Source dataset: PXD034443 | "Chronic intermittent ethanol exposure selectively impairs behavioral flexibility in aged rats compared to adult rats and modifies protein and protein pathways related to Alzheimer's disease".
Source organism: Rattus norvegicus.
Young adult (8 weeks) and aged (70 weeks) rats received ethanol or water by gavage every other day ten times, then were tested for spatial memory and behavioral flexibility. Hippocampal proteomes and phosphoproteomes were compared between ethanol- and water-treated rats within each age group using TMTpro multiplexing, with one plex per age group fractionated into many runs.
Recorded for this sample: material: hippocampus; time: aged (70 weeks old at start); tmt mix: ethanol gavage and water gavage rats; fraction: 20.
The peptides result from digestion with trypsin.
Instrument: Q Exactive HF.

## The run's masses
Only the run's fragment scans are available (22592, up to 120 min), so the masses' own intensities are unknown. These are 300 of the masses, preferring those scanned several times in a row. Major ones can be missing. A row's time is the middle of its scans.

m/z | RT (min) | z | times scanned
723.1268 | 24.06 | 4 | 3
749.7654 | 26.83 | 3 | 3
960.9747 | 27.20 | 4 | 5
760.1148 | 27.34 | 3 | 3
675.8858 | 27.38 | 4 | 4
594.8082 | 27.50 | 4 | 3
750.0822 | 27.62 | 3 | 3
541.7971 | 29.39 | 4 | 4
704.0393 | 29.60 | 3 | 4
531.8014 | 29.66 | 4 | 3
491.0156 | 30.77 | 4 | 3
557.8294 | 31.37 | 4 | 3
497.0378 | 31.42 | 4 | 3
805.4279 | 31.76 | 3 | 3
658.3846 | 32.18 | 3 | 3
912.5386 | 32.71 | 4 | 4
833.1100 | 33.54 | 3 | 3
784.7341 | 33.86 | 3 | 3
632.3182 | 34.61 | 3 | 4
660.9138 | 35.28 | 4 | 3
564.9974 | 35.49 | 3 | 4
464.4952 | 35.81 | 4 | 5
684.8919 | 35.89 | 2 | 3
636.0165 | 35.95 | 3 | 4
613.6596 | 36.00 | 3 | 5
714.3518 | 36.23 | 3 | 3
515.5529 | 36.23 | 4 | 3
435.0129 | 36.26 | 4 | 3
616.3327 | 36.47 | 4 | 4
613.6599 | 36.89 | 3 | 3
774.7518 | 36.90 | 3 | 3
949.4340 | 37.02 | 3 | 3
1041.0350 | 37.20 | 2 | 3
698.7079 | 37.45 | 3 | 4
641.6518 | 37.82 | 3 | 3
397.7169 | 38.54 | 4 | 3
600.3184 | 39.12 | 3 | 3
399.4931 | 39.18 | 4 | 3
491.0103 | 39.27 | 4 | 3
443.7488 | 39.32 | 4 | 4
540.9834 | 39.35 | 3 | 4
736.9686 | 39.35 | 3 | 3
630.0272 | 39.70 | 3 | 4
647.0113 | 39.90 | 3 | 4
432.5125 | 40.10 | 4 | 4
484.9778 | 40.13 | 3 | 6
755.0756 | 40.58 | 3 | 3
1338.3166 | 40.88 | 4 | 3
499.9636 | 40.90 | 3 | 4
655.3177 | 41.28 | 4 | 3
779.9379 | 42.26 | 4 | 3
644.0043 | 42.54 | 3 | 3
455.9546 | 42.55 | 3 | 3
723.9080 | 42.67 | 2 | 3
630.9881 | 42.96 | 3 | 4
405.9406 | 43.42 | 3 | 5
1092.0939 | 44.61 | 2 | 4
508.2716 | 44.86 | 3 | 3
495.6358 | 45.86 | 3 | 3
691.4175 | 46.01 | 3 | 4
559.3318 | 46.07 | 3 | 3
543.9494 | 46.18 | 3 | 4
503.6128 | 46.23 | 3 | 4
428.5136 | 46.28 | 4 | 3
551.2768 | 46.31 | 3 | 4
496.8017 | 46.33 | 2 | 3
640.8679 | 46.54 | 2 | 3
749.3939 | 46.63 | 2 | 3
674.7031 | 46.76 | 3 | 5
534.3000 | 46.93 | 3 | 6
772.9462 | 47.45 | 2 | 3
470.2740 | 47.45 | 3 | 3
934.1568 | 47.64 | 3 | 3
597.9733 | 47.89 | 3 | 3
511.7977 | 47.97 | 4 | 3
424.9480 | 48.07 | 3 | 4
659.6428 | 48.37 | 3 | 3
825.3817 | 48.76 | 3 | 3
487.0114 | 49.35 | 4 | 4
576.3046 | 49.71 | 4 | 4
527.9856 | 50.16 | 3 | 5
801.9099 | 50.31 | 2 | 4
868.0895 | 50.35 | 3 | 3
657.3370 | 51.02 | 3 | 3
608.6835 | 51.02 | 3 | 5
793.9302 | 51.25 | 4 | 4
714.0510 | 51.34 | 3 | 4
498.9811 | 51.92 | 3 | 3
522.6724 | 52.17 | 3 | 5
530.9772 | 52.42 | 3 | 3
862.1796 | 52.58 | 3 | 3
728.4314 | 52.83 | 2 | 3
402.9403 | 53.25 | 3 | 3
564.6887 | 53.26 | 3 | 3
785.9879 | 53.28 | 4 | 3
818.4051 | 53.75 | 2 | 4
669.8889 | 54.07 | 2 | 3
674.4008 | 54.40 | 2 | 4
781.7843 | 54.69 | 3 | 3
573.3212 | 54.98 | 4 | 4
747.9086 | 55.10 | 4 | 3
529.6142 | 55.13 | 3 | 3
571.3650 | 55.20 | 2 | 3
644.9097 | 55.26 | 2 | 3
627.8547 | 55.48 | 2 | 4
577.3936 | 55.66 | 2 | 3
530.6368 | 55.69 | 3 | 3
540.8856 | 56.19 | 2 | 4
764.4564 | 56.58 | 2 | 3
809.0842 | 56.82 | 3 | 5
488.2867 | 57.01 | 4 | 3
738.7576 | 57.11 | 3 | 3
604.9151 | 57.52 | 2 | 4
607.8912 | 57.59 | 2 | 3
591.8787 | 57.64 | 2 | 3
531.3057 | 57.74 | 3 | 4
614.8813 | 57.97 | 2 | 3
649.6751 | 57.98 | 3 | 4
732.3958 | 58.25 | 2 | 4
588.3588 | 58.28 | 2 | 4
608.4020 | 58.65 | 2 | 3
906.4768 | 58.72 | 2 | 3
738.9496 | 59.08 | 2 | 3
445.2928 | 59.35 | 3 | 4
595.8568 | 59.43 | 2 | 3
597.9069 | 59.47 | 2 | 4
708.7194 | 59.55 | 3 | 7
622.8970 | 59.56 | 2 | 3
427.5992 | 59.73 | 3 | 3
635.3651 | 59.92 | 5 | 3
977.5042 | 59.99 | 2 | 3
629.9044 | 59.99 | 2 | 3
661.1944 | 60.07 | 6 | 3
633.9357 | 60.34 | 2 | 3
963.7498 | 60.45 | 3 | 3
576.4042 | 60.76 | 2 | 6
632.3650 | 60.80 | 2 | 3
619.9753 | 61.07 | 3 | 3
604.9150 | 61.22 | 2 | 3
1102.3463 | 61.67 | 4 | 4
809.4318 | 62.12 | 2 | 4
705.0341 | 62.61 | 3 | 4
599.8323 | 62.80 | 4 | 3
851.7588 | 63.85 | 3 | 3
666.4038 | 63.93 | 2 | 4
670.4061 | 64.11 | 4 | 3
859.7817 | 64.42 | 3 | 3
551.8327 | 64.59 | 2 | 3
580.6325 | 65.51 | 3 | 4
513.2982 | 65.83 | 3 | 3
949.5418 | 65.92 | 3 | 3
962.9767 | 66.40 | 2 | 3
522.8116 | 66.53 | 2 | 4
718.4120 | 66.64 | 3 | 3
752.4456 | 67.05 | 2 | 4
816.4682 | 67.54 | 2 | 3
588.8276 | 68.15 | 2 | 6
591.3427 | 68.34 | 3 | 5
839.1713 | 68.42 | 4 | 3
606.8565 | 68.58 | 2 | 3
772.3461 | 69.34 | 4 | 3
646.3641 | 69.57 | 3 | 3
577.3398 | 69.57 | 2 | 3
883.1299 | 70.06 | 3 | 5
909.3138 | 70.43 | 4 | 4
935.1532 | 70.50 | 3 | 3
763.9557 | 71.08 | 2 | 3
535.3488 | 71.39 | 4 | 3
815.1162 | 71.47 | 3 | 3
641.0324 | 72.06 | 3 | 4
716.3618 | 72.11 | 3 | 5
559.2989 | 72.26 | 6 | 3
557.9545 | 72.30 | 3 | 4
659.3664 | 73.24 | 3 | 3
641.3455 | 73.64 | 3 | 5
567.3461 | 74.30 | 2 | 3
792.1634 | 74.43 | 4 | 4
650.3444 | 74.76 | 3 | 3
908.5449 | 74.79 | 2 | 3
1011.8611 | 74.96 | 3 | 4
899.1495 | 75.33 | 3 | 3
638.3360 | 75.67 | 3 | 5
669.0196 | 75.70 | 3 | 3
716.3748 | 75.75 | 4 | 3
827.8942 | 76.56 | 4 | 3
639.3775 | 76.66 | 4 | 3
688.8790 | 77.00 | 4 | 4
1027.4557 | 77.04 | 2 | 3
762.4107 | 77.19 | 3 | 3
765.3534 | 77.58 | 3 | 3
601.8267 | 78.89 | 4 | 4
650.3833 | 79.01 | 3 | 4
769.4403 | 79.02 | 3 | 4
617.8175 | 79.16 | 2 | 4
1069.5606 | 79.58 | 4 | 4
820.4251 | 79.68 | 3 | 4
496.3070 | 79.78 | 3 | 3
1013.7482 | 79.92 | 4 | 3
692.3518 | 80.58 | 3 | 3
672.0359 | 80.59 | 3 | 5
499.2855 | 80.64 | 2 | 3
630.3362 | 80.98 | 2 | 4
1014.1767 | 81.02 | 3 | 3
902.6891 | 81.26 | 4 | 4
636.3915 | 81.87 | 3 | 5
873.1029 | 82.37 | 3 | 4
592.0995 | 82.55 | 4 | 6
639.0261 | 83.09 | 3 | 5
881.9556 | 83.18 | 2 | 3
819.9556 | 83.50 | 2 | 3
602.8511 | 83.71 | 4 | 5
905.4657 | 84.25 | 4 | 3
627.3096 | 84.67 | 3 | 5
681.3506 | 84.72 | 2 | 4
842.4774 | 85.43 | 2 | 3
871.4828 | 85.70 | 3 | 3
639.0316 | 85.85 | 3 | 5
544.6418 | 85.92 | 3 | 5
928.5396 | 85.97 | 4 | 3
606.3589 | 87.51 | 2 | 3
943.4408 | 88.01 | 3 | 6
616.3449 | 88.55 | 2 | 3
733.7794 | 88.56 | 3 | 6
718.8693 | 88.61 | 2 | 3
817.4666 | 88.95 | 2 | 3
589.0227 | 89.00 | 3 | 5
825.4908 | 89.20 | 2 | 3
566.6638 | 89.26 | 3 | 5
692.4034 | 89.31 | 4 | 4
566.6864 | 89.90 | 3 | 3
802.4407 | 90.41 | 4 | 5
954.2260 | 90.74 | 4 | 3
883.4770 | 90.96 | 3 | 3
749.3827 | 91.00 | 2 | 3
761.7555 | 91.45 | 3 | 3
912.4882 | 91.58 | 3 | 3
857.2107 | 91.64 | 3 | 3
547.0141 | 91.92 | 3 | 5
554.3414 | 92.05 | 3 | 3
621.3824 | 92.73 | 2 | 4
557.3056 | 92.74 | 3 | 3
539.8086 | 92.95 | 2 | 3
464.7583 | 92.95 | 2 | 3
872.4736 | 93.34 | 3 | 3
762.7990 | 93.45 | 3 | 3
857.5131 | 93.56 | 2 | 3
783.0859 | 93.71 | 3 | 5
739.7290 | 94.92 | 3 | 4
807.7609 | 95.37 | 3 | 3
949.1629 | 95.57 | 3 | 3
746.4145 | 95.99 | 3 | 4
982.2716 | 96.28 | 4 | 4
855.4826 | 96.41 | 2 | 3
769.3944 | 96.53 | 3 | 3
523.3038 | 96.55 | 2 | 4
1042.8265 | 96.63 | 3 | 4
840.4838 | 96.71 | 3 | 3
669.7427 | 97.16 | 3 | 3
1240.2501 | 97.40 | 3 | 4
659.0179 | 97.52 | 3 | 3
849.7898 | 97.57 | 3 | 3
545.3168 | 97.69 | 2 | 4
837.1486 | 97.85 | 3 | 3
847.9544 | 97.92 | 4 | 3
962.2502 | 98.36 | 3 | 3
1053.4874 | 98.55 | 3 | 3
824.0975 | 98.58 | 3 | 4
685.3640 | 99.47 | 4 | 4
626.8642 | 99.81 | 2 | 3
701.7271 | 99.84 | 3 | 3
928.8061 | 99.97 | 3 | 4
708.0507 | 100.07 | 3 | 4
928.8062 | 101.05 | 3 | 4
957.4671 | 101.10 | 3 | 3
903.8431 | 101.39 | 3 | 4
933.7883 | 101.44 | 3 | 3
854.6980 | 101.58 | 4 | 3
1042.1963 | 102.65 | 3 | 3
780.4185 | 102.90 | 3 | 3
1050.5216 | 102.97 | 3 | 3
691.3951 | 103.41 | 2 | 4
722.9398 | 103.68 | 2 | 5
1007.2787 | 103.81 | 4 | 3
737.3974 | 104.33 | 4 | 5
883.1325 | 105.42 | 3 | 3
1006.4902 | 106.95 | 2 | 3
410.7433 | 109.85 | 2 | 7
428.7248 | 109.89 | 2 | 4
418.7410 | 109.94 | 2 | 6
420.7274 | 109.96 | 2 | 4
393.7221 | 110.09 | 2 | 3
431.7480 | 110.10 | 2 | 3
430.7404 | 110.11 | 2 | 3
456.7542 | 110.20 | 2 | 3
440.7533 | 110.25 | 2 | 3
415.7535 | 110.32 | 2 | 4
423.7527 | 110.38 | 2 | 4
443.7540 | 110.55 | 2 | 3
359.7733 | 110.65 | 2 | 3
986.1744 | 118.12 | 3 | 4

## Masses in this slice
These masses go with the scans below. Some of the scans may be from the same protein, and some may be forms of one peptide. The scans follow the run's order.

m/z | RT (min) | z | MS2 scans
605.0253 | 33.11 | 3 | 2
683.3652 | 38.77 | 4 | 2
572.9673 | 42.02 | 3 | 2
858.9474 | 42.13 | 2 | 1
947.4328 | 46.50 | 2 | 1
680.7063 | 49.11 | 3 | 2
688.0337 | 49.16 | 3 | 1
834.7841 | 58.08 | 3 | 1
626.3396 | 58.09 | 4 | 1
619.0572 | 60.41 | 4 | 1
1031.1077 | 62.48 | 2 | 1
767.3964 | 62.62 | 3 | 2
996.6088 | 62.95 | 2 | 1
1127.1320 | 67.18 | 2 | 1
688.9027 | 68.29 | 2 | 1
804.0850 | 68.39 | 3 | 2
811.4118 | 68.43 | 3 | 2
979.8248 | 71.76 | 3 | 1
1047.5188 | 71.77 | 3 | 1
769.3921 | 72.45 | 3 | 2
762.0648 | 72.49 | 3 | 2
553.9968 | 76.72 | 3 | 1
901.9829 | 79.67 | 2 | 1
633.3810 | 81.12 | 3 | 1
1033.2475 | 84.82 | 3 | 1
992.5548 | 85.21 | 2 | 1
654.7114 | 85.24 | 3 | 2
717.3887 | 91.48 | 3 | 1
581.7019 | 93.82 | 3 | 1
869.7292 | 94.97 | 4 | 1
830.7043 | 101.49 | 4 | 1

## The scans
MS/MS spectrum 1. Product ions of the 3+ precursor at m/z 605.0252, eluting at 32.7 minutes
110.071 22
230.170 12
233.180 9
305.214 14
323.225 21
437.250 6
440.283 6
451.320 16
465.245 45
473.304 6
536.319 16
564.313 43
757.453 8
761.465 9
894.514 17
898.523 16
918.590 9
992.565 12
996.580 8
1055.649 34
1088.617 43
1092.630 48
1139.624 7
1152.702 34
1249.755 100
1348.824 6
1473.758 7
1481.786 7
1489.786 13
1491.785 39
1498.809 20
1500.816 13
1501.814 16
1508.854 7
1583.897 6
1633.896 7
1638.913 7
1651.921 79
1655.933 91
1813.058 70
Peptide matches: unidentified

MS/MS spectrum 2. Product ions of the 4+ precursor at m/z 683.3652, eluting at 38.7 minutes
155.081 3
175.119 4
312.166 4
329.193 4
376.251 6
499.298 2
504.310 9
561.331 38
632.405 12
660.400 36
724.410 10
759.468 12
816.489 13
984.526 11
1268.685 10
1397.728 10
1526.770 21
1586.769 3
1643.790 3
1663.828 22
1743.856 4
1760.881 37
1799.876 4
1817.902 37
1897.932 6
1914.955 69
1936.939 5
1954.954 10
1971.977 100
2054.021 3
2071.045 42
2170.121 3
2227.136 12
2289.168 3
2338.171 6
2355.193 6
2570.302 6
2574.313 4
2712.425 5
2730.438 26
Peptide matches:
1. [+304.2071]-AQGVVGPGPHEEQRPYPQGLPGR (99%)
Source protein: Protein bassoon (Bsn, O88778)
Fragment assignments:
175.119	y1+
329.193	y3+
499.298	y5+
724.410	y7+
984.526	y9+
1268.685	y11+
1397.728	y12+
1526.770	y13+
1663.828	y14+
1760.881	y15+
1817.902	y16+
1914.955	y17+
1971.977	y18+
2071.045	y19+
2170.121	y20+
2227.136	y21+
2355.193	y22+
376.251	b1+
504.310	b2+
561.331	b3+
660.400	b4+
759.468	b5+
816.489	b6+
2289.168	b19+
312.166	y3-NH3+
1743.856	y15-NH3+
1897.932	y17-NH3+
1954.954	y18-NH3+
2054.021	y19-NH3+
2338.171	y22-NH3+
632.405	a4+
2730.438	parent+
155.081	internal GP

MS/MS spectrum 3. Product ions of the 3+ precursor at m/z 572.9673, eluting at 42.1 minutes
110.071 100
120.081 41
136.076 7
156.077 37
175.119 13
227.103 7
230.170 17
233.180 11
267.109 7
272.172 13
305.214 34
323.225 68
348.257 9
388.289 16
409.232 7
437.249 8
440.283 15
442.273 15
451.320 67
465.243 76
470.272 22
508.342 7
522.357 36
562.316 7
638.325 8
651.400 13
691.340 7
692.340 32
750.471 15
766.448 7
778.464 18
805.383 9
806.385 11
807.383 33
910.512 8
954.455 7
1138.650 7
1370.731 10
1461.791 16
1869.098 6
Peptide matches:
1. [+304.2071]-C[+57.0215]PENFNEAK[+304.2071] (99%)
Source protein: Metabotropic glutamate receptor 2 (Grm2, P31421) (or a close relative)
Fragment assignments:
451.320	y1+
522.357	y2+
651.400	y3+
465.243	b1+
691.340	b3+
805.383	b4+
437.249	a1+
120.081	immonium F
305.214	whole tag

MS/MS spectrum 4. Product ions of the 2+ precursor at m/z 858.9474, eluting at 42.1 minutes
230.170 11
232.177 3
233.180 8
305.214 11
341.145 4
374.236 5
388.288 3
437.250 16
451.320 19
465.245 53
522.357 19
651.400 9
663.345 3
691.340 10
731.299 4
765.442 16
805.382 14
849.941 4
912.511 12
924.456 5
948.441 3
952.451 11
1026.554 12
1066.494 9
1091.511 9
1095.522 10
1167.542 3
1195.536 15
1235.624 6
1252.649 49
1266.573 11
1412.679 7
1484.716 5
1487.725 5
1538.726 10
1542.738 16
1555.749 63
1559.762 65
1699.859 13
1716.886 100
Same neutral mass as scan 3, in a different charge state and at about the same time. The peaks in common include scan 3's b1+, b3+, b4+, y1+, y2+ and y3+.
Peptide matches:
1. [+304.2071]-C[+57.0215]PENFNEAK[+304.2071] (99%)
Source protein: Metabotropic glutamate receptor 2 (Grm2, P31421) (or a close relative)
Fragment assignments:
451.320	y1+
522.357	y2+
651.400	y3+
765.442	y4+
912.511	y5+
1026.554	y6+
1252.649	y8+
465.245	b1+
691.340	b3+
805.382	b4+
952.451	b5+
1066.494	b6+
1195.536	b7+
1266.573	b8+
1235.624	y8-NH3+
437.250	a1+
663.345	a3+
924.456	a5+
1167.542	a7+
849.941	parent-H2O++
1716.886	parent+
341.145	internal PEN
731.299	internal PENFNE
305.214	whole tag

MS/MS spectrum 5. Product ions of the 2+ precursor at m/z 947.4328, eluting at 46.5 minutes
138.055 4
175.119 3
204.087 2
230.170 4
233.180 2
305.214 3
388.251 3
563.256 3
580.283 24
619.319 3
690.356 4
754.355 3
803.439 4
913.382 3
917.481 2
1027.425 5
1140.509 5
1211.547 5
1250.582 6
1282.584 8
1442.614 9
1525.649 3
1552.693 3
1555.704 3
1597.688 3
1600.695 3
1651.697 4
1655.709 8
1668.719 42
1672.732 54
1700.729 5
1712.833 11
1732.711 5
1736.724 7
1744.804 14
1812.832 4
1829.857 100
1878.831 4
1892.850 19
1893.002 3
Peptide matches:
1. [+304.2071]-M[+15.9949]C[+57.0215]AALNSMDQYGGR (99%)
Source protein: Protein bassoon (Bsn, O88778)
Fragment assignments:
175.119	y1+
580.283	y5+
913.382	y8+
1027.425	y9+
1140.509	y10+
1211.547	y11+
1282.584	y12+
754.355	b4+
563.256	y5-NH3+
619.319	b3-CH4SO+
690.356	b4-CH4SO+
803.439	b5-CH4SO+
917.481	b6-CH4SO+
1250.582	b9-CH4SO+
305.214	whole tag

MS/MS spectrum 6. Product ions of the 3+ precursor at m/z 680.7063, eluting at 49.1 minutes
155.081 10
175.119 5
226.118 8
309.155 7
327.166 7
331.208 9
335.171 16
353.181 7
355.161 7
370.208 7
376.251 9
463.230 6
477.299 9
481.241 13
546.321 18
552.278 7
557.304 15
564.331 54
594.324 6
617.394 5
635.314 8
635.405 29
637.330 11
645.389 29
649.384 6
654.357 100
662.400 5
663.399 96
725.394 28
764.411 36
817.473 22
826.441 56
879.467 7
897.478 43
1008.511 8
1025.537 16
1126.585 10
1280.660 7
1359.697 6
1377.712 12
Peptide matches:
1. [+304.2071]-ATSVPGPTQATAPPEVGR (99%)
Source protein: Protein bassoon (Bsn, O88778)
Fragment assignments:
175.119	y1+
331.208	y3+
557.304	y5+
654.357	y6+
725.394	y7+
826.441	y8+
897.478	y9+
1025.537	y10+
1126.585	y11+
1280.660	y13+
1377.712	y14+
376.251	b1+
477.299	b2+
564.331	b3+
663.399	b4+
817.473	b6+
637.330	y6-NH3+
879.467	y9-H2O+
1008.511	y10-NH3+
1359.697	y14-H2O+
546.321	b3-H2O+
645.389	b4-H2O+
635.405	a4+
155.081	internal PG
309.155	internal PTQ-H2O
327.166	internal PTQ
353.181	internal PGPT
481.241	internal PGPTQ
552.278	internal PGPTQA

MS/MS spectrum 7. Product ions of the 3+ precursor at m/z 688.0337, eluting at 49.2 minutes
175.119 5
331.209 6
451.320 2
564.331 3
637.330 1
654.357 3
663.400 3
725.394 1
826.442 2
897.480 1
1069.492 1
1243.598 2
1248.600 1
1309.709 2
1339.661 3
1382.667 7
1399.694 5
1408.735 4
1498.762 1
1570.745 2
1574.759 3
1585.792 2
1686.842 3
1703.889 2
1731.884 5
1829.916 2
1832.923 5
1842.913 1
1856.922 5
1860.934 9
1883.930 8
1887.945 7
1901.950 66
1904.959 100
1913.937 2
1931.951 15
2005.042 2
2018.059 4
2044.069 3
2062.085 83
Peptide matches: no confident match

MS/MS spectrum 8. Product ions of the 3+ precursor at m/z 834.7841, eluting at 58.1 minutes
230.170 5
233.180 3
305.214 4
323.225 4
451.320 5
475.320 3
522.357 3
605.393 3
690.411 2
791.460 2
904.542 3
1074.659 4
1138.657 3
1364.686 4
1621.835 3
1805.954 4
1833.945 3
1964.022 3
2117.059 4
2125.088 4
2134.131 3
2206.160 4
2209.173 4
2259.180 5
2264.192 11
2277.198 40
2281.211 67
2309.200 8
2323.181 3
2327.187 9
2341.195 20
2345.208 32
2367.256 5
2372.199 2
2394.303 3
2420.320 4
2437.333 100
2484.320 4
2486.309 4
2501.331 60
Peptide matches:
1. [+304.2071]-GITNTLSEEDREALM[+15.9949]AK[+304.2071] (90%)
Source protein: Bifunctional glutamate/proline--tRNA ligase (Eprs1, A0A8I6GJ92)
Fragment assignments:
451.320	y1+
522.357	y2+
1138.657	y7+
475.320	b2+
690.411	b4+
791.460	b5+
904.542	b6+
1364.686	b10+
1833.945	b14+
605.393	y3-CH4SO+
1074.659	y7-CH4SO+
1964.022	y15-CH4SO+
1805.954	a14+
305.214	whole tag

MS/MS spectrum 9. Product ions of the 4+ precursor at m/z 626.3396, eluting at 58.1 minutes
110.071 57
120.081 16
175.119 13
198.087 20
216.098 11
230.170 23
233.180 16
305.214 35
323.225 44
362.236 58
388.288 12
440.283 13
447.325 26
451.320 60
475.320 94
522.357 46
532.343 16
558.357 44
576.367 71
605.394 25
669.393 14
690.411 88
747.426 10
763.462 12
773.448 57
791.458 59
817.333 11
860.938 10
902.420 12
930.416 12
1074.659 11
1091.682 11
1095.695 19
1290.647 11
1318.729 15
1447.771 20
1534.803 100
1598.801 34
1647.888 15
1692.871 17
The same neutral mass as scan 8, at another charge and at about the same time. Shared peaks include scan 8's b2+, b4+, b5+, y1+ and y2+.
Peptide matches:
1. [+304.2071]-GITNTLSEEDREALM[+15.9949]AK[+304.2071] (99%)
Source protein: Bifunctional glutamate/proline--tRNA ligase (Eprs1, A0A8I6GJ92)
Fragment assignments:
451.320	y1+
522.357	y2+
669.393	y3+
1598.801	y11+
362.236	b1+
475.320	b2+
576.367	b3+
690.411	b4+
791.458	b5+
860.938	b13++
605.394	y3-CH4SO+
1074.659	y7-CH4SO+
1318.729	y9-CH4SO+
1447.771	y10-CH4SO+
1534.803	y11-CH4SO+
1647.888	y12-CH4SO+
558.357	b3-H2O+
773.448	b5-H2O+
447.325	a2+
763.462	a5+
198.087	internal TN-H2O
216.098	internal TN
305.214	whole tag

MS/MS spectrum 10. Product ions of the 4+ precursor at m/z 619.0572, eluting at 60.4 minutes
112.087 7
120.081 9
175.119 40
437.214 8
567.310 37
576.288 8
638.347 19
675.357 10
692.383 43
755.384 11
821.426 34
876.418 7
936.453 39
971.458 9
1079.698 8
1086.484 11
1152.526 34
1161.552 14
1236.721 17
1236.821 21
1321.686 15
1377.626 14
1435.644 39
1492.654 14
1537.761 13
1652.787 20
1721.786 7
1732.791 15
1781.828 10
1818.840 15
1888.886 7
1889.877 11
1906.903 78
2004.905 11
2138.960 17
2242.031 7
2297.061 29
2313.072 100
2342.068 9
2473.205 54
Peptide matches:
1. [+304.2071]-FDAPFRPADTDDEVRFDR (99%)
Source protein: Metabotropic glutamate receptor 2 (Grm2, P31421)
Fragment assignments:
175.119	y1+
437.214	y3+
692.383	y5+
821.426	y6+
936.453	y7+
1152.526	y9+
1435.644	y12+
1906.903	y16+
567.310	b2+
638.347	b3+
1321.686	b9+
1537.761	b11+
1652.787	b12+
1781.828	b13+
576.288	y4-NH3+
675.357	y5-NH3+
1721.786	y14-NH3+
1818.840	y15-NH3+
1888.886	y16-H2O+
1889.877	y16-NH3+
2004.905	y17-NH3+
2473.205	parent+
112.087	immonium R-NH3
120.081	immonium F

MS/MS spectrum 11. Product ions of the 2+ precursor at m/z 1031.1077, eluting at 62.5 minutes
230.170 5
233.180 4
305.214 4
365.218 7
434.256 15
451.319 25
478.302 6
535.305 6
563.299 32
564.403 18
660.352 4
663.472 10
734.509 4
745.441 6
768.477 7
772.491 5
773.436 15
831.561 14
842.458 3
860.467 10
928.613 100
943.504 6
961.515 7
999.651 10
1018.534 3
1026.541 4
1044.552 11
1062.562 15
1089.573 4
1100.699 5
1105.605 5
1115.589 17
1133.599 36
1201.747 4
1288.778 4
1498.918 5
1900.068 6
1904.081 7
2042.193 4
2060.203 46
Peptide matches:
1. [+304.2071]-EEPLSTTAPPAVIK[+304.2071] (99%)
Source protein: Protein bassoon (Bsn, O88778)
Fragment assignments:
451.319	y1+
564.403	y2+
663.472	y3+
734.509	y4+
831.561	y5+
928.613	y6+
999.651	y7+
1100.699	y8+
1201.747	y9+
1288.778	y10+
1498.918	y12+
434.256	b1+
563.299	b2+
660.352	b3+
773.436	b4+
860.467	b5+
961.515	b6+
1062.562	b7+
1133.599	b8+
842.458	b5-H2O+
943.504	b6-H2O+
1044.552	b7-H2O+
1115.589	b8-H2O+
535.305	a2+
745.441	a4+
1105.605	a8+
365.218	internal PPAV
478.302	internal PPAVI
305.214	whole tag

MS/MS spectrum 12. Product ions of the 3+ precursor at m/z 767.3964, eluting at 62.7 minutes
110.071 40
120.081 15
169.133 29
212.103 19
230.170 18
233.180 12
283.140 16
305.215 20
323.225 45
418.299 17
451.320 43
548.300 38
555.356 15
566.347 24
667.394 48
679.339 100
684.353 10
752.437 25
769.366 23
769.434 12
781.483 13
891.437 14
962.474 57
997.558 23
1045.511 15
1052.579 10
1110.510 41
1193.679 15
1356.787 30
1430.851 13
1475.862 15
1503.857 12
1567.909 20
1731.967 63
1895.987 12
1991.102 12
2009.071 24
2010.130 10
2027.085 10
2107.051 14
Peptide matches:
1. [+304.2071]-QDMPNAM[+15.9949]PVSELTDK[+304.2071] (90%)
Source protein: ADP-ribosylation factor 5 (Arf5, P84083)
Fragment assignments:
451.320	y1+
566.347	y2+
667.394	y3+
548.300	b2+
679.339	b3+
283.140	internal PNA
305.215	whole tag

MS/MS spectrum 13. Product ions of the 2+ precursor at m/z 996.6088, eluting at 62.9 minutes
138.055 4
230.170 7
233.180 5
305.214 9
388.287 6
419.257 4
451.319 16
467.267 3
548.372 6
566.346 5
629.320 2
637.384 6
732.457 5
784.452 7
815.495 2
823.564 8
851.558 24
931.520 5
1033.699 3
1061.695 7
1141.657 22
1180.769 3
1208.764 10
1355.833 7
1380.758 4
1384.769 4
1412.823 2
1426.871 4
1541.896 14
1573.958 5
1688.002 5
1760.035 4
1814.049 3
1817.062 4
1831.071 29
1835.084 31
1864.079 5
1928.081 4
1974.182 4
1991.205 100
Peptide matches:
1. [+304.2071]-NK[+304.2071]PLFFADK[+304.2071] (99%)
Source protein: Annexin A6 (Anxa6, P48037)
Fragment assignments:
451.319	y1+
566.346	y2+
637.384	y3+
784.452	y4+
931.520	y5+
1141.657	y7+
1573.958	y8+
419.257	b1+
851.558	b2+
1061.695	b4+
1208.764	b5+
1355.833	b6+
1426.871	b7+
1541.896	b8+
823.564	a2+
1033.699	a4+
1180.769	a5+
305.214	whole tag

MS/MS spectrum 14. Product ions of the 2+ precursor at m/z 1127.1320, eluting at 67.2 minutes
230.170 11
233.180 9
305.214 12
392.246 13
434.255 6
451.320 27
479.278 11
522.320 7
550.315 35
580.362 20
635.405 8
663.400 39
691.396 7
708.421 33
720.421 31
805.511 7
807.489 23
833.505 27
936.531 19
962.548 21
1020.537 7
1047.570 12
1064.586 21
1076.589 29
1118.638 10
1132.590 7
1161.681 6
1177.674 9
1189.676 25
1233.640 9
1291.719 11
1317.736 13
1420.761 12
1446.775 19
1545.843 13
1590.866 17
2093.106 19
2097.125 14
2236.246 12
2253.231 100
Peptide matches:
1. [+304.2071]-SSAIGIENIQEVQEK[+304.2071] (99%)
Source protein: Rap1 GTPase-activating protein (Rap1gap, A0A8I5ZN32)
Fragment assignments:
451.320	y1+
580.362	y2+
708.421	y3+
807.489	y4+
936.531	y5+
1064.586	y6+
1177.674	y7+
1291.719	y8+
1420.761	y9+
1590.866	y11+
392.246	b1+
479.278	b2+
550.315	b3+
663.400	b4+
720.421	b5+
833.505	b6+
962.548	b7+
1076.589	b8+
1189.676	b9+
1317.736	b10+
1446.775	b11+
1545.843	b12+
691.396	y3-NH3+
1047.570	y6-NH3+
522.320	a3+
635.405	a4+
805.511	a6+
1161.681	a9+
305.214	whole tag

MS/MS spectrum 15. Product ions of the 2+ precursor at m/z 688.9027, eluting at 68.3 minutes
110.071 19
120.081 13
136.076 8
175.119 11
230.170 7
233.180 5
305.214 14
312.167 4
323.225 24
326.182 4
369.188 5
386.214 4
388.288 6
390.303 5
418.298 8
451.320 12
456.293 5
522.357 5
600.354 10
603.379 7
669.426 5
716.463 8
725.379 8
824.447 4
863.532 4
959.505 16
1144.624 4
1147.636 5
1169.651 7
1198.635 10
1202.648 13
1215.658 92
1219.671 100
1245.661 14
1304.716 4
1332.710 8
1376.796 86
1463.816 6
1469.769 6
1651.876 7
Peptide matches:
1. [+304.2071]-IGQLFQGPGR (90%)
Source protein: Protein bassoon (Bsn, O88778)
Fragment assignments:
175.119	y1+
386.214	y4+
959.505	y9+
418.298	b1+
603.379	b3+
716.463	b4+
863.532	b5+
312.167	y3-NH3+
369.188	y4-NH3+
390.303	a1+
1376.796	parent+
120.081	immonium F
305.214	whole tag

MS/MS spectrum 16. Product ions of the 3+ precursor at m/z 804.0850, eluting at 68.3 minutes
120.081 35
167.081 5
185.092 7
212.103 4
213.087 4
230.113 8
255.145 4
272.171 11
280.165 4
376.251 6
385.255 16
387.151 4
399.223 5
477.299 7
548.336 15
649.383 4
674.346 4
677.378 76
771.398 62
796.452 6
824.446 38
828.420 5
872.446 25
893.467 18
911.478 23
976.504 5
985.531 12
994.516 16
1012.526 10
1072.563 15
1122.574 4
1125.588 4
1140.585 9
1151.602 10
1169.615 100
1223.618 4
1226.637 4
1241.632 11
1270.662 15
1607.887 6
Peptide matches:
1. [+304.2071]-ATAEFSTQTPSLTPSSDIPR (99%)
Source protein: Protein bassoon (Bsn, O88778)
Fragment assignments:
272.171	y2+
385.255	y3+
674.346	y6+
771.398	y7+
872.446	y8+
985.531	y9+
1072.563	y10+
1169.615	y11+
1270.662	y12+
376.251	b1+
477.299	b2+
548.336	b3+
677.378	b4+
824.446	b5+
911.478	b6+
1012.526	b7+
1140.585	b8+
1241.632	b9+
255.145	y2-NH3+
1151.602	y11-H2O+
893.467	b6-H2O+
994.516	b7-H2O+
1122.574	b8-H2O+
1223.618	b9-H2O+
649.383	a4+
796.452	a5+
167.081	internal PS-H2O
185.092	internal PS
212.103	internal TQ-H2O
230.113	internal TQ
387.151	internal PSSD
399.223	internal TPSL
120.081	immonium F

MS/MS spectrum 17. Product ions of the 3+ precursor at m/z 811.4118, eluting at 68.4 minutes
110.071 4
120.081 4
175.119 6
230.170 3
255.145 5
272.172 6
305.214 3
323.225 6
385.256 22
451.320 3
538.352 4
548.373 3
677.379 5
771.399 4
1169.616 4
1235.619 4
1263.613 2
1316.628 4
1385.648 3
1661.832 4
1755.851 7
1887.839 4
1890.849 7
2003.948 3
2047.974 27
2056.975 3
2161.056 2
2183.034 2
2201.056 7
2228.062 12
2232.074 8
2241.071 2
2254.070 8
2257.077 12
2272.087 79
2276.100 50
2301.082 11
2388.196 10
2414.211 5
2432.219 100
Peptide matches: not identified

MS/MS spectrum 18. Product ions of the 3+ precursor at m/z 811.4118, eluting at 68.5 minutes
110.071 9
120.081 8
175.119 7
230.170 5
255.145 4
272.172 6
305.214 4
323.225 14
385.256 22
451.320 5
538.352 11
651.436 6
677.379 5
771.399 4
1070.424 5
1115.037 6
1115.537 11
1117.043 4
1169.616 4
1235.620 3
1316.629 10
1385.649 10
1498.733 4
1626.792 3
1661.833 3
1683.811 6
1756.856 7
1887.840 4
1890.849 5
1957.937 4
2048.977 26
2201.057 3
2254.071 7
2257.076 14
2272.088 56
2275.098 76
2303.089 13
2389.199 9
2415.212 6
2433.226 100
Peptide matches:
1. [+304.2071]-ATAEFSTQTPSLTPSSDIPR + a sodium ion in place of a proton (+21.982 Da) (site open) (40%)
Source protein: Protein bassoon (Bsn, O88778), if the peptide is right
Fragment assignments:
175.119	y1+
272.172	y2+
385.256	y3+
771.399	y7+
1169.616	y11+
1661.833	b13+
255.145	y2-NH3+
120.081	immonium F
305.214	whole tag

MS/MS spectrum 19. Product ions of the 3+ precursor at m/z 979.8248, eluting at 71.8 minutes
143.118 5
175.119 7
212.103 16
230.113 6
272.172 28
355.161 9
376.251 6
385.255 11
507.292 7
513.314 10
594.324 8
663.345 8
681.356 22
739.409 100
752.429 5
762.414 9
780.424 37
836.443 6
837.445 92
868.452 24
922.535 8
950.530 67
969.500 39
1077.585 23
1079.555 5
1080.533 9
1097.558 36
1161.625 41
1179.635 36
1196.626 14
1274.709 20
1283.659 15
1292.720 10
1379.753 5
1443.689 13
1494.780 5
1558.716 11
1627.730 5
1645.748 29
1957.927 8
Peptide matches:
1. [+304.2071]-AMSSVGIQTISDC[+57.0215]SVQTEPEQLPR (99%)
Source protein: Protein bassoon (Bsn, O88778)
Fragment assignments:
175.119	y1+
272.172	y2+
385.255	y3+
513.314	y4+
739.409	y6+
868.452	y7+
969.500	y8+
1097.558	y9+
1196.626	y10+
1283.659	y11+
1443.689	y12+
1558.716	y13+
1645.748	y14+
376.251	b1+
507.292	b2+
594.324	b3+
681.356	b4+
780.424	b5+
837.445	b6+
950.530	b7+
1179.635	b9+
1292.720	b10+
1379.753	b11+
1494.780	b12+
1079.555	y9-H2O+
1080.533	y9-NH3+
1627.730	y14-H2O+
663.345	b4-H2O+
762.414	b5-H2O+
1161.625	b9-H2O+
1274.709	b10-H2O+
752.429	a5+
922.535	a7+
212.103	internal QT-H2O
230.113	internal QT
355.161	internal PEQ

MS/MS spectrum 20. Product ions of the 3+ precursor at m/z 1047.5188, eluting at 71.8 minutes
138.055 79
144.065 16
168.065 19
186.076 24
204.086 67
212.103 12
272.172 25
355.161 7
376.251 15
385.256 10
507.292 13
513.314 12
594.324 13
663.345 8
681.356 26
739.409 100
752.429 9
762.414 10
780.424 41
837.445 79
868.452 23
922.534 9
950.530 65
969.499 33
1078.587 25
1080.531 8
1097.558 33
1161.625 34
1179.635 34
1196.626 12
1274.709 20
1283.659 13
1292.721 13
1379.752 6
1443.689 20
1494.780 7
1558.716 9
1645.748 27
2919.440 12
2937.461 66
Peptide matches:
1. [+304.2071]-AMSSVGIQTISDC[+57.0215]SVQTEPEQLPR with O-linked sugar of composition HexNAc1 (+203.079 Da) (unlocalised) (90%)
Source protein: Protein bassoon (Bsn, O88778)
Fragment assignments:
272.172	y2+
385.256	y3+
513.314	y4+
739.409	y6+
868.452	y7+
969.499	y8+
1097.558	y9+
1196.626	y10+
1283.659	y11+
1443.689	y12+
1558.716	y13+
1645.748	y14+
376.251	b1+
507.292	b2+
594.324	b3+
681.356	b4+
780.424	b5+
837.445	b6+
950.530	b7+
1078.587	b8+
1179.635	b9+
1292.721	b10+
1379.752	b11+
1494.780	b12+
1080.531	y9-NH3+
663.345	b4-H2O+
762.414	b5-H2O+
1161.625	b9-H2O+
1274.709	b10-H2O+
752.429	a5+
922.534	a7+
138.055	oxonium HexNAc fragment
144.065	oxonium HexNAc fragment
168.065	oxonium HexNAc-2H2O
186.076	oxonium HexNAc-H2O
204.086	oxonium HexNAc
2937.461	Y0+
355.161	internal PEQ

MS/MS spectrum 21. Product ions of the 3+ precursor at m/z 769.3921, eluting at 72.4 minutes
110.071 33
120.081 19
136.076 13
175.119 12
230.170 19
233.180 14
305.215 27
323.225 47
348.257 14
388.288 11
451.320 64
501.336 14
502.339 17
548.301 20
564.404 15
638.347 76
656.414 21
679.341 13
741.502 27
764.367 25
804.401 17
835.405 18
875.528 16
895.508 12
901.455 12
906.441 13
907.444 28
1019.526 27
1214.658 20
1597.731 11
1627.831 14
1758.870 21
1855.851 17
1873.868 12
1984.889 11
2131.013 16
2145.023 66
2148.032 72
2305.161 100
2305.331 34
Peptide matches:
1. [+304.2071]-QDMPNAMPVSELTDK[+304.2071] with a sodium ion in place of a proton (+21.982 Da); the site is not settled (40%)
Source protein: ADP-ribosylation factor 5 (Arf5, P84083), if the peptide is right
Fragment assignments:
451.320	y1+
1214.658	y8+
1627.831	y12+
1758.870	y13+
548.301	b2+
679.341	b3+
1855.851	b14+
305.215	whole tag

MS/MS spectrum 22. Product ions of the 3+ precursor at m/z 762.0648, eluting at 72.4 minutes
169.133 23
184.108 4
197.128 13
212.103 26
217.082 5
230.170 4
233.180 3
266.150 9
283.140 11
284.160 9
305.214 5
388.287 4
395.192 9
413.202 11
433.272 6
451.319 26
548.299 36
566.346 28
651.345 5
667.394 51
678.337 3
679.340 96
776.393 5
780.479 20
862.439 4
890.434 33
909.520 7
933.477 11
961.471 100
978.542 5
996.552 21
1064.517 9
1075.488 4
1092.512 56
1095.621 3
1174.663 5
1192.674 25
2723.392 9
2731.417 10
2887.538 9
Against scan 12, this peptide measures about 15.99 Da lighter. Recurring here: scan 12's b2+, b3+, y1+, y2+ and y3+.
Peptide matches:
1. [+304.2071]-QDMPNAMPVSELTDK[+304.2071] (99%)
Source protein: ADP-ribosylation factor 5 (Arf5, P84083)
Fragment assignments:
451.319	y1+
566.346	y2+
667.394	y3+
780.479	y4+
909.520	y5+
996.552	y6+
1095.621	y7+
1192.674	y8+
433.272	b1+
548.299	b2+
679.340	b3+
776.393	b4+
890.434	b5+
961.471	b6+
1092.512	b7+
978.542	y6-H2O+
1174.663	y8-H2O+
1075.488	b7-NH3+
651.345	a3+
862.439	a5+
933.477	a6+
1064.517	a7+
169.133	internal PV-CO
184.108	internal PN-CO
197.128	internal PV
212.103	internal PN
217.082	internal SE
266.150	internal PVS-H2O
283.140	internal PNA
284.160	internal PVS
413.202	internal PVSE
305.214	whole tag

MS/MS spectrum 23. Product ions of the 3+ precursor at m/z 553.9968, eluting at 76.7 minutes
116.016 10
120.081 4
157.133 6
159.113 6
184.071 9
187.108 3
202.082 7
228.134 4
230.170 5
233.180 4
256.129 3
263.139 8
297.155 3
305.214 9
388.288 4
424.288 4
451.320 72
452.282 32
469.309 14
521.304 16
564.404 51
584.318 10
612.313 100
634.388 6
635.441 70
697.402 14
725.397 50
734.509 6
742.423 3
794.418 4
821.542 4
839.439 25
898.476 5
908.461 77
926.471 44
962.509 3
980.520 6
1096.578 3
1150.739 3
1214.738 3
Peptide matches:
1. [+304.2071]-FC[+57.0215]INSVALK[+304.2071] (99%)
Source protein: Methionine-R-sulfoxide reductase B2, mitochondrial (Msrb2, Q4FZX5)
Fragment assignments:
451.320	y1+
564.404	y2+
635.441	y3+
734.509	y4+
821.542	y5+
452.282	b1+
612.313	b2+
725.397	b3+
839.439	b4+
926.471	b5+
1096.578	b7+
908.461	b5-H2O+
424.288	a1+
584.318	a2+
697.402	a3+
898.476	a5+
159.113	internal SV-CO
184.071	internal NS-H2O
187.108	internal SV
202.082	internal NS
228.134	internal IN
120.081	immonium F
305.214	whole tag

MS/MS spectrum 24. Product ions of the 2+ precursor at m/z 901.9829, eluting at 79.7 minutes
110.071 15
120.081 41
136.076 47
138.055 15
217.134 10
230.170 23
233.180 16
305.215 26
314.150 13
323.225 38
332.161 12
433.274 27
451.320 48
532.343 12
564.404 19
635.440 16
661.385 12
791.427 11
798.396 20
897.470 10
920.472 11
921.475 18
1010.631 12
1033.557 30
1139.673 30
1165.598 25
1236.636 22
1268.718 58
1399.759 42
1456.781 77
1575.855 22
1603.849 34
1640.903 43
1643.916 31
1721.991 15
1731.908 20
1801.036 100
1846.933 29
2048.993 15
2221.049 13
Peptide matches:
1. [+304.2071]-NTYDVVY[+79.9663]LK[+304.2071] (45%)
Source protein: Disks large homolog 4 (Dlg4, P31016), if the peptide is right
Fragment assignments:
451.320	y1+
564.404	y2+
798.396	b4+
897.470	b5+
136.076	immonium Y
305.215	whole tag

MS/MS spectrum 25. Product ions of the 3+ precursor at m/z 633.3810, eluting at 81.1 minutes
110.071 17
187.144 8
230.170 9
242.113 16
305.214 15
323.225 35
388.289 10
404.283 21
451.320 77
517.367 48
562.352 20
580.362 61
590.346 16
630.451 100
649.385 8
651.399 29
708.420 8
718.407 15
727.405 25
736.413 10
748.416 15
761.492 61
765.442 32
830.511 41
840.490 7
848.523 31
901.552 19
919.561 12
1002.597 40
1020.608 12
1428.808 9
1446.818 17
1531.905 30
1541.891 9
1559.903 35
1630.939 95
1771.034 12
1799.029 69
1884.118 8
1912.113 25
Peptide matches:
1. [+304.2071]-VILMSATLNAEK[+304.2071] (99%)
Source protein: ATP-dependent DNA/RNA helicase DHX36 (Dhx36, D4A2Z8)
Fragment assignments:
451.320	y1+
580.362	y2+
651.399	y3+
765.442	y4+
404.283	b1+
517.367	b2+
630.451	b3+
761.492	b4+
848.523	b5+
919.561	b6+
1020.608	b7+
562.352	y2-H2O+
748.416	y4-NH3+
830.511	b5-H2O+
901.552	b6-H2O+
1002.597	b7-H2O+
305.214	whole tag

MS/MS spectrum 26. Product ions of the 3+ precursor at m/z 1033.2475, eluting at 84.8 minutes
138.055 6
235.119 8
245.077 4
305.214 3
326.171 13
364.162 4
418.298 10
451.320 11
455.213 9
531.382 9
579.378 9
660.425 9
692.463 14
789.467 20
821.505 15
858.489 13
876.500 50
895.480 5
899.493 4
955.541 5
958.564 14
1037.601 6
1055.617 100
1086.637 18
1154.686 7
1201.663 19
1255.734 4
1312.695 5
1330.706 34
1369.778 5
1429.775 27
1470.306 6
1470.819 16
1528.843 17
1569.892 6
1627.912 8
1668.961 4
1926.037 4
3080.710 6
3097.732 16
Peptide matches:
1. [+304.2071]-LIEESPIDEVVVTNTVPHELQK[+304.2071] (99%)
Source protein: Phosphoribosyl pyrophosphate synthase-associated protein 1 (Prpsap1, Q63468)
Fragment assignments:
451.320	y1+
579.378	y2+
692.463	y3+
821.505	y4+
958.564	y5+
1055.617	y6+
1154.686	y7+
1255.734	y8+
1369.778	y9+
1470.819	y10+
1569.892	y11+
1668.961	y12+
418.298	b1+
531.382	b2+
660.425	b3+
789.467	b4+
876.500	b5+
1086.637	b7+
1201.663	b8+
1330.706	b9+
1429.775	b10+
1528.843	b11+
1627.912	b12+
1037.601	y6-H2O+
858.489	b5-H2O+
955.541	b6-H2O+
1312.695	b9-H2O+
1926.037	b15-H2O+
3097.732	parent+
235.119	internal PH
245.077	internal DE
326.171	internal PID
364.162	internal PHE
455.213	internal PIDE
305.214	whole tag

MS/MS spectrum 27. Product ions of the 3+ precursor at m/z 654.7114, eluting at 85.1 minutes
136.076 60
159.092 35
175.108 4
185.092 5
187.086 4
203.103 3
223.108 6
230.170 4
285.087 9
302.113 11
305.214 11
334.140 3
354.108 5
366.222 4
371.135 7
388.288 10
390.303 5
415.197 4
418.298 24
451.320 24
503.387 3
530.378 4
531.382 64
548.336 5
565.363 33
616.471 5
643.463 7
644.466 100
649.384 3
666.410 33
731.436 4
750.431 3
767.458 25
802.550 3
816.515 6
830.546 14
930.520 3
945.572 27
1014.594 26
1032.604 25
Peptide matches:
1. [+304.2071]-LIIWDSYTTNK[+304.2071] (99%)
Source protein: Guanine nucleotide-binding protein G(I)/G(S)/G(T) subunit beta-2 (Gnb2, P54313) (or a close relative)
Fragment assignments:
451.320	y1+
565.363	y2+
666.410	y3+
767.458	y4+
930.520	y5+
418.298	b1+
531.382	b2+
644.466	b3+
830.546	b4+
945.572	b5+
1032.604	b6+
548.336	y2-NH3+
649.384	y3-NH3+
750.431	y4-NH3+
1014.594	b6-H2O+
390.303	a1+
503.387	a2+
616.471	a3+
802.550	a4+
175.108	internal TT-CO
185.092	internal TT-H2O
203.103	internal TT
302.113	internal WD
415.197	internal IWD
136.076	immonium Y
159.092	immonium W
305.214	whole tag

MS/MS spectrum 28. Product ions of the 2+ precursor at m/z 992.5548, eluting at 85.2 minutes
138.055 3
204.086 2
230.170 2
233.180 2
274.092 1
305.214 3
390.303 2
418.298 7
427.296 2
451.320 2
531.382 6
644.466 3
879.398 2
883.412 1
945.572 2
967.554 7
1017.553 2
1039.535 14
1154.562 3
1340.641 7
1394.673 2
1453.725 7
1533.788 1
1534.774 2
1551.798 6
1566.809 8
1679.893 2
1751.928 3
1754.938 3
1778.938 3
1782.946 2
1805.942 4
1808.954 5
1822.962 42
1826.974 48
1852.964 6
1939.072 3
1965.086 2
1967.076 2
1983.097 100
Against scan 27, the neutral mass is about 21.98 Da heavier. Shared peaks include scan 27's b1+, b2+, b3+ and y1+. Shifted by that mass: scan 27's b5+ to 967.554.
Peptide matches:
1. [+304.2071]-LIIWDSYTTNK[+304.2071] with a sodium ion in place of a proton (+21.982 Da); the site is not settled (90%)
Source protein: Guanine nucleotide-binding protein G(I)/G(S)/G(T) subunit beta-2 (Gnb2, P54313) (or a close relative)
Fragment assignments:
451.320	y1+
1017.553	y6+
1154.562	y7+
1340.641	y8+
1453.725	y9+
1566.809	y10+
418.298	b1+
531.382	b2+
644.466	b3+
967.554	b5+
1533.788	b10+
390.303	a1+
305.214	whole tag

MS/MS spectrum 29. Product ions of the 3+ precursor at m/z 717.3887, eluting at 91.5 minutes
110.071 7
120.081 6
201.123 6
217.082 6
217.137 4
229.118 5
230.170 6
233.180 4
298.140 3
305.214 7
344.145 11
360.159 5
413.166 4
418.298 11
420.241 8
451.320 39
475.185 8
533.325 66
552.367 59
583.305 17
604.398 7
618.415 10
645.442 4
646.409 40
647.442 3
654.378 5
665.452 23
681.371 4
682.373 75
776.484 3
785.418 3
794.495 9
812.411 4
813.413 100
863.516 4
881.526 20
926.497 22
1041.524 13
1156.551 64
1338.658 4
Peptide matches:
1. [+304.2071]-N[+0.9840]YVMIDDISELTK[+304.2071] (99%)
Source protein: Protein bassoon (Bsn, O88778)
Fragment assignments:
451.320	y1+
552.367	y2+
665.452	y3+
794.495	y4+
881.526	y5+
420.241	b1+
583.305	b2+
682.373	b3+
813.413	b4+
926.497	b5+
1041.524	b6+
1156.551	b7+
647.442	y3-H2O+
776.484	y4-H2O+
863.516	y5-H2O+
1338.658	b9-H2O+
654.378	a3+
785.418	a4+
201.123	internal IS
217.082	internal SE
229.118	internal ID
344.145	internal IDD
360.159	internal MID
475.185	internal MIDD
305.214	whole tag

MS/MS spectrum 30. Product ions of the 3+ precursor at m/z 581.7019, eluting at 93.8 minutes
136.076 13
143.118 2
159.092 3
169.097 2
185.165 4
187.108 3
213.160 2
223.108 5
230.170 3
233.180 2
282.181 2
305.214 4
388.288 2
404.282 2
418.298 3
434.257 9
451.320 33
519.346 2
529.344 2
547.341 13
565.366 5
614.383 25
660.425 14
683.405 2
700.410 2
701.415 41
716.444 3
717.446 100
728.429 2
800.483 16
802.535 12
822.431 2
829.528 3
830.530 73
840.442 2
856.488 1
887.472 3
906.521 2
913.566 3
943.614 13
Peptide matches:
1. [+304.2071]-EILGIIVSYK[+304.2071] (90%)
2. [+304.2071]-ELLGILVSYK[+304.2071] (5%)
The I/L forms fit the peaks equally well.
Source protein: Beta-arrestin-1 (Arrb1, P29066) (or a close relative)
Fragment assignments, assuming the first:
451.320	y1+
614.383	y2+
701.415	y3+
800.483	y4+
913.566	y5+
434.257	b1+
547.341	b2+
660.425	b3+
717.446	b4+
830.530	b5+
943.614	b6+
683.405	y3-H2O+
519.346	a2+
802.535	a5+
169.097	internal VS-H2O
185.165	internal IV-CO
187.108	internal VS
213.160	internal IV
136.076	immonium Y
305.214	whole tag

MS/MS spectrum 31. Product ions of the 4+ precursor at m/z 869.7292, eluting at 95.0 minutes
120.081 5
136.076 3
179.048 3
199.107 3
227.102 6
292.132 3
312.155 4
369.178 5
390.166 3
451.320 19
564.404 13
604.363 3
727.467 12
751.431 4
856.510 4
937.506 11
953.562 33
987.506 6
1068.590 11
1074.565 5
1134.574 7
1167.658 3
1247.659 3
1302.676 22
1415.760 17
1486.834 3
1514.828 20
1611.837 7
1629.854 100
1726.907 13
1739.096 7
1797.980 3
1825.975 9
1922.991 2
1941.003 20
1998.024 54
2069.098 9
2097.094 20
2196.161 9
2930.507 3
Peptide matches:
1. [+304.2071]-RDFVDHIDLVDPVDGVVLVDPEYLK[+304.2071] (99%)
Source protein: Beta-arrestin-1 (Arrb1, P29066)
Fragment assignments:
451.320	y1+
564.404	y2+
727.467	y3+
856.510	y4+
953.562	y5+
1068.590	y6+
1167.658	y7+
937.506	b5+
1074.565	b6+
1302.676	b8+
1415.760	b9+
1514.828	b10+
1629.854	b11+
1726.907	b12+
1825.975	b13+
1941.003	b14+
1998.024	b15+
2097.094	b16+
2196.161	b17+
1611.837	b11-H2O+
1922.991	b14-H2O+
1486.834	a10+
1797.980	a13+
2069.098	a16+
199.107	internal PE-CO
227.102	internal PE
312.155	internal VDP
369.178	internal PVDG
390.166	internal PEY
120.081	immonium F
136.076	immonium Y

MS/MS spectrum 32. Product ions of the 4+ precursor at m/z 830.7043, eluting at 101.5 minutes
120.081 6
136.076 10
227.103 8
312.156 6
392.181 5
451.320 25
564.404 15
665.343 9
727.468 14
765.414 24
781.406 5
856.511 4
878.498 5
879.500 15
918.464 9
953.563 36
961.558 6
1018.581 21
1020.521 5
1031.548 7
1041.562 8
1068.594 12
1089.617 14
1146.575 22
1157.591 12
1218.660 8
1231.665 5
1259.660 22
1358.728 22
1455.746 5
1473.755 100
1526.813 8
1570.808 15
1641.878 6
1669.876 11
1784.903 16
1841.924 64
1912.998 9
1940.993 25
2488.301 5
Compared with scan 31, the neutral mass is about 156.10 Da lighter. Shared peaks include that scan's y1+, y2+, y3+, y4+, y5+ and y6+. Shifted by that mass: scan 31's b5+ to 781.406 (b4+ here), b6+ to 918.464 (b5+ here), b8+ to 1146.575 (b7+ here), b9+ to 1259.660 (b8+ here), b10+ to 1358.728 (b9+ here).
Peptide matches:
1. [+304.2071]-DFVDHIDLVDPVDGVVLVDPEYLK[+304.2071] (99%)
Source protein: Beta-arrestin-1 (Arrb1, P29066)
Fragment assignments:
451.320	y1+
564.404	y2+
727.468	y3+
856.511	y4+
953.563	y5+
1068.594	y6+
781.406	b4+
918.464	b5+
1031.548	b6+
1146.575	b7+
1259.660	b8+
1358.728	b9+
1473.755	b10+
1570.808	b11+
1669.876	b12+
1784.903	b13+
1841.924	b14+
1940.993	b15+
1455.746	b10-H2O+
1231.665	a8+
1641.878	a12+
1912.998	a15+
227.103	internal PE
312.156	internal VDP
120.081	immonium F
136.076	immonium Y

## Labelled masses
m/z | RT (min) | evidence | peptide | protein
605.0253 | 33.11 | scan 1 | not assigned | -
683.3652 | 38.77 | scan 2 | [+304.2071]-AQGVVGPGPHEEQRPYPQGLPGR | Bsn
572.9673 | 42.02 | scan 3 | [+304.2071]-C[+57.0215]PENFNEAK[+304.2071] | Grm2 (or a close relative)
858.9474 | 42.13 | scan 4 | [+304.2071]-C[+57.0215]PENFNEAK[+304.2071] | Grm2 (or a close relative)
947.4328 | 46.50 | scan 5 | [+304.2071]-M[+15.9949]C[+57.0215]AALNSMDQYGGR | Bsn
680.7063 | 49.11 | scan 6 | [+304.2071]-ATSVPGPTQATAPPEVGR | Bsn
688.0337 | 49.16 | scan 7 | not assigned | -
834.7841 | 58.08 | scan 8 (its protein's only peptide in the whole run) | [+304.2071]-GITNTLSEEDREALM[+15.9949]AK[+304.2071] | Eprs1 (rests on one peptide)
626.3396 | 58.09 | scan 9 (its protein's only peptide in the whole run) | [+304.2071]-GITNTLSEEDREALM[+15.9949]AK[+304.2071] | Eprs1 (rests on one peptide)
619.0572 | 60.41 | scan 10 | [+304.2071]-FDAPFRPADTDDEVRFDR | Grm2
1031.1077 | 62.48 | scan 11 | [+304.2071]-EEPLSTTAPPAVIK[+304.2071] | Bsn
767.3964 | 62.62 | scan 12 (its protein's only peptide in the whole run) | [+304.2071]-QDMPNAM[+15.9949]PVSELTDK[+304.2071] | Arf5 (rests on one peptide)
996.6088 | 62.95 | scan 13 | [+304.2071]-NK[+304.2071]PLFFADK[+304.2071] | Anxa6
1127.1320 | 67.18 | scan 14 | [+304.2071]-SSAIGIENIQEVQEK[+304.2071] | Rap1gap
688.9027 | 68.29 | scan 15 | [+304.2071]-IGQLFQGPGR | Bsn
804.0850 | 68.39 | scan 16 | [+304.2071]-ATAEFSTQTPSLTPSSDIPR | Bsn
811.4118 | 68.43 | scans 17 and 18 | [+304.2071]-ATAEFSTQTPSLTPSSDIPR with a sodium ion in place of a proton (+21.982 Da); the site is not settled (only a guess) | Bsn, if the peptide is right
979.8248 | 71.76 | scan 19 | [+304.2071]-AMSSVGIQTISDC[+57.0215]SVQTEPEQLPR | Bsn
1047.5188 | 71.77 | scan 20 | [+304.2071]-AMSSVGIQTISDC[+57.0215]SVQTEPEQLPR + O-linked sugar of composition HexNAc1 (+203.079 Da) (site open) | Bsn
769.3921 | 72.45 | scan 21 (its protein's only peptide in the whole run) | [+304.2071]-QDMPNAMPVSELTDK[+304.2071] and a sodium ion in place of a proton (+21.982 Da), position not fixed by the fragments (only a guess) | Arf5, if the peptide is right (rests on one peptide)
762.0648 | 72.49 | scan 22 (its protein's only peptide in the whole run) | [+304.2071]-QDMPNAMPVSELTDK[+304.2071] | Arf5 (rests on one peptide)
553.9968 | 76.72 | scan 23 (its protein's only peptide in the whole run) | [+304.2071]-FC[+57.0215]INSVALK[+304.2071] | Msrb2 (rests on one peptide)
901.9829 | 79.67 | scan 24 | [+304.2071]-NTYDVVY[+79.9663]LK[+304.2071] (only a guess) | Dlg4, if the peptide is right
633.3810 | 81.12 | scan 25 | [+304.2071]-VILMSATLNAEK[+304.2071] | Dhx36
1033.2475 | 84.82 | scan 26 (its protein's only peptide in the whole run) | [+304.2071]-LIEESPIDEVVVTNTVPHELQK[+304.2071] | Prpsap1 (rests on one peptide)
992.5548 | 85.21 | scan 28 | [+304.2071]-LIIWDSYTTNK[+304.2071] with a sodium ion in place of a proton (+21.982 Da); the site is not settled | Gnb2 (or a close relative)
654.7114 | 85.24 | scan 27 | [+304.2071]-LIIWDSYTTNK[+304.2071] | Gnb2 (or a close relative)
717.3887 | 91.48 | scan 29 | [+304.2071]-N[+0.9840]YVMIDDISELTK[+304.2071] | Bsn
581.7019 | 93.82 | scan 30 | [+304.2071]-EILGIIVSYK[+304.2071] | Arrb1 (or a close relative)
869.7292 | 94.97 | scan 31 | [+304.2071]-RDFVDHIDLVDPVDGVVLVDPEYLK[+304.2071] | Arrb1
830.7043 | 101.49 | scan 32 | [+304.2071]-DFVDHIDLVDPVDGVVLVDPEYLK[+304.2071] | Arrb1

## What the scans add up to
- Scans 2, 5, 6, 11, 15, 16, 19, 20 and 29: 8 peptides of Protein bassoon (Bsn, O88778). These scans cover residues 281-298, 1493-1512, 1950-1972, 1994-2003, 2094-2107, 2301-2314, 2654-2677 and 3224-3236 of its 3938 residues. Scan 18 may belong here too.
- Scans 3, 4 and 10: 2 peptides of Metabotropic glutamate receptor 2 (Grm2, P31421). These scans cover residues 428-445 and 752-760 of its 872 residues. 1 of the peptides could also come from a close relative.
- Scans 30, 31 and 32: 3 peptides of Beta-arrestin-1 (Arrb1, P29066). These scans cover residues 25-49 and 313-322 of its 418 residues. 1 of the peptides could also come from a close relative.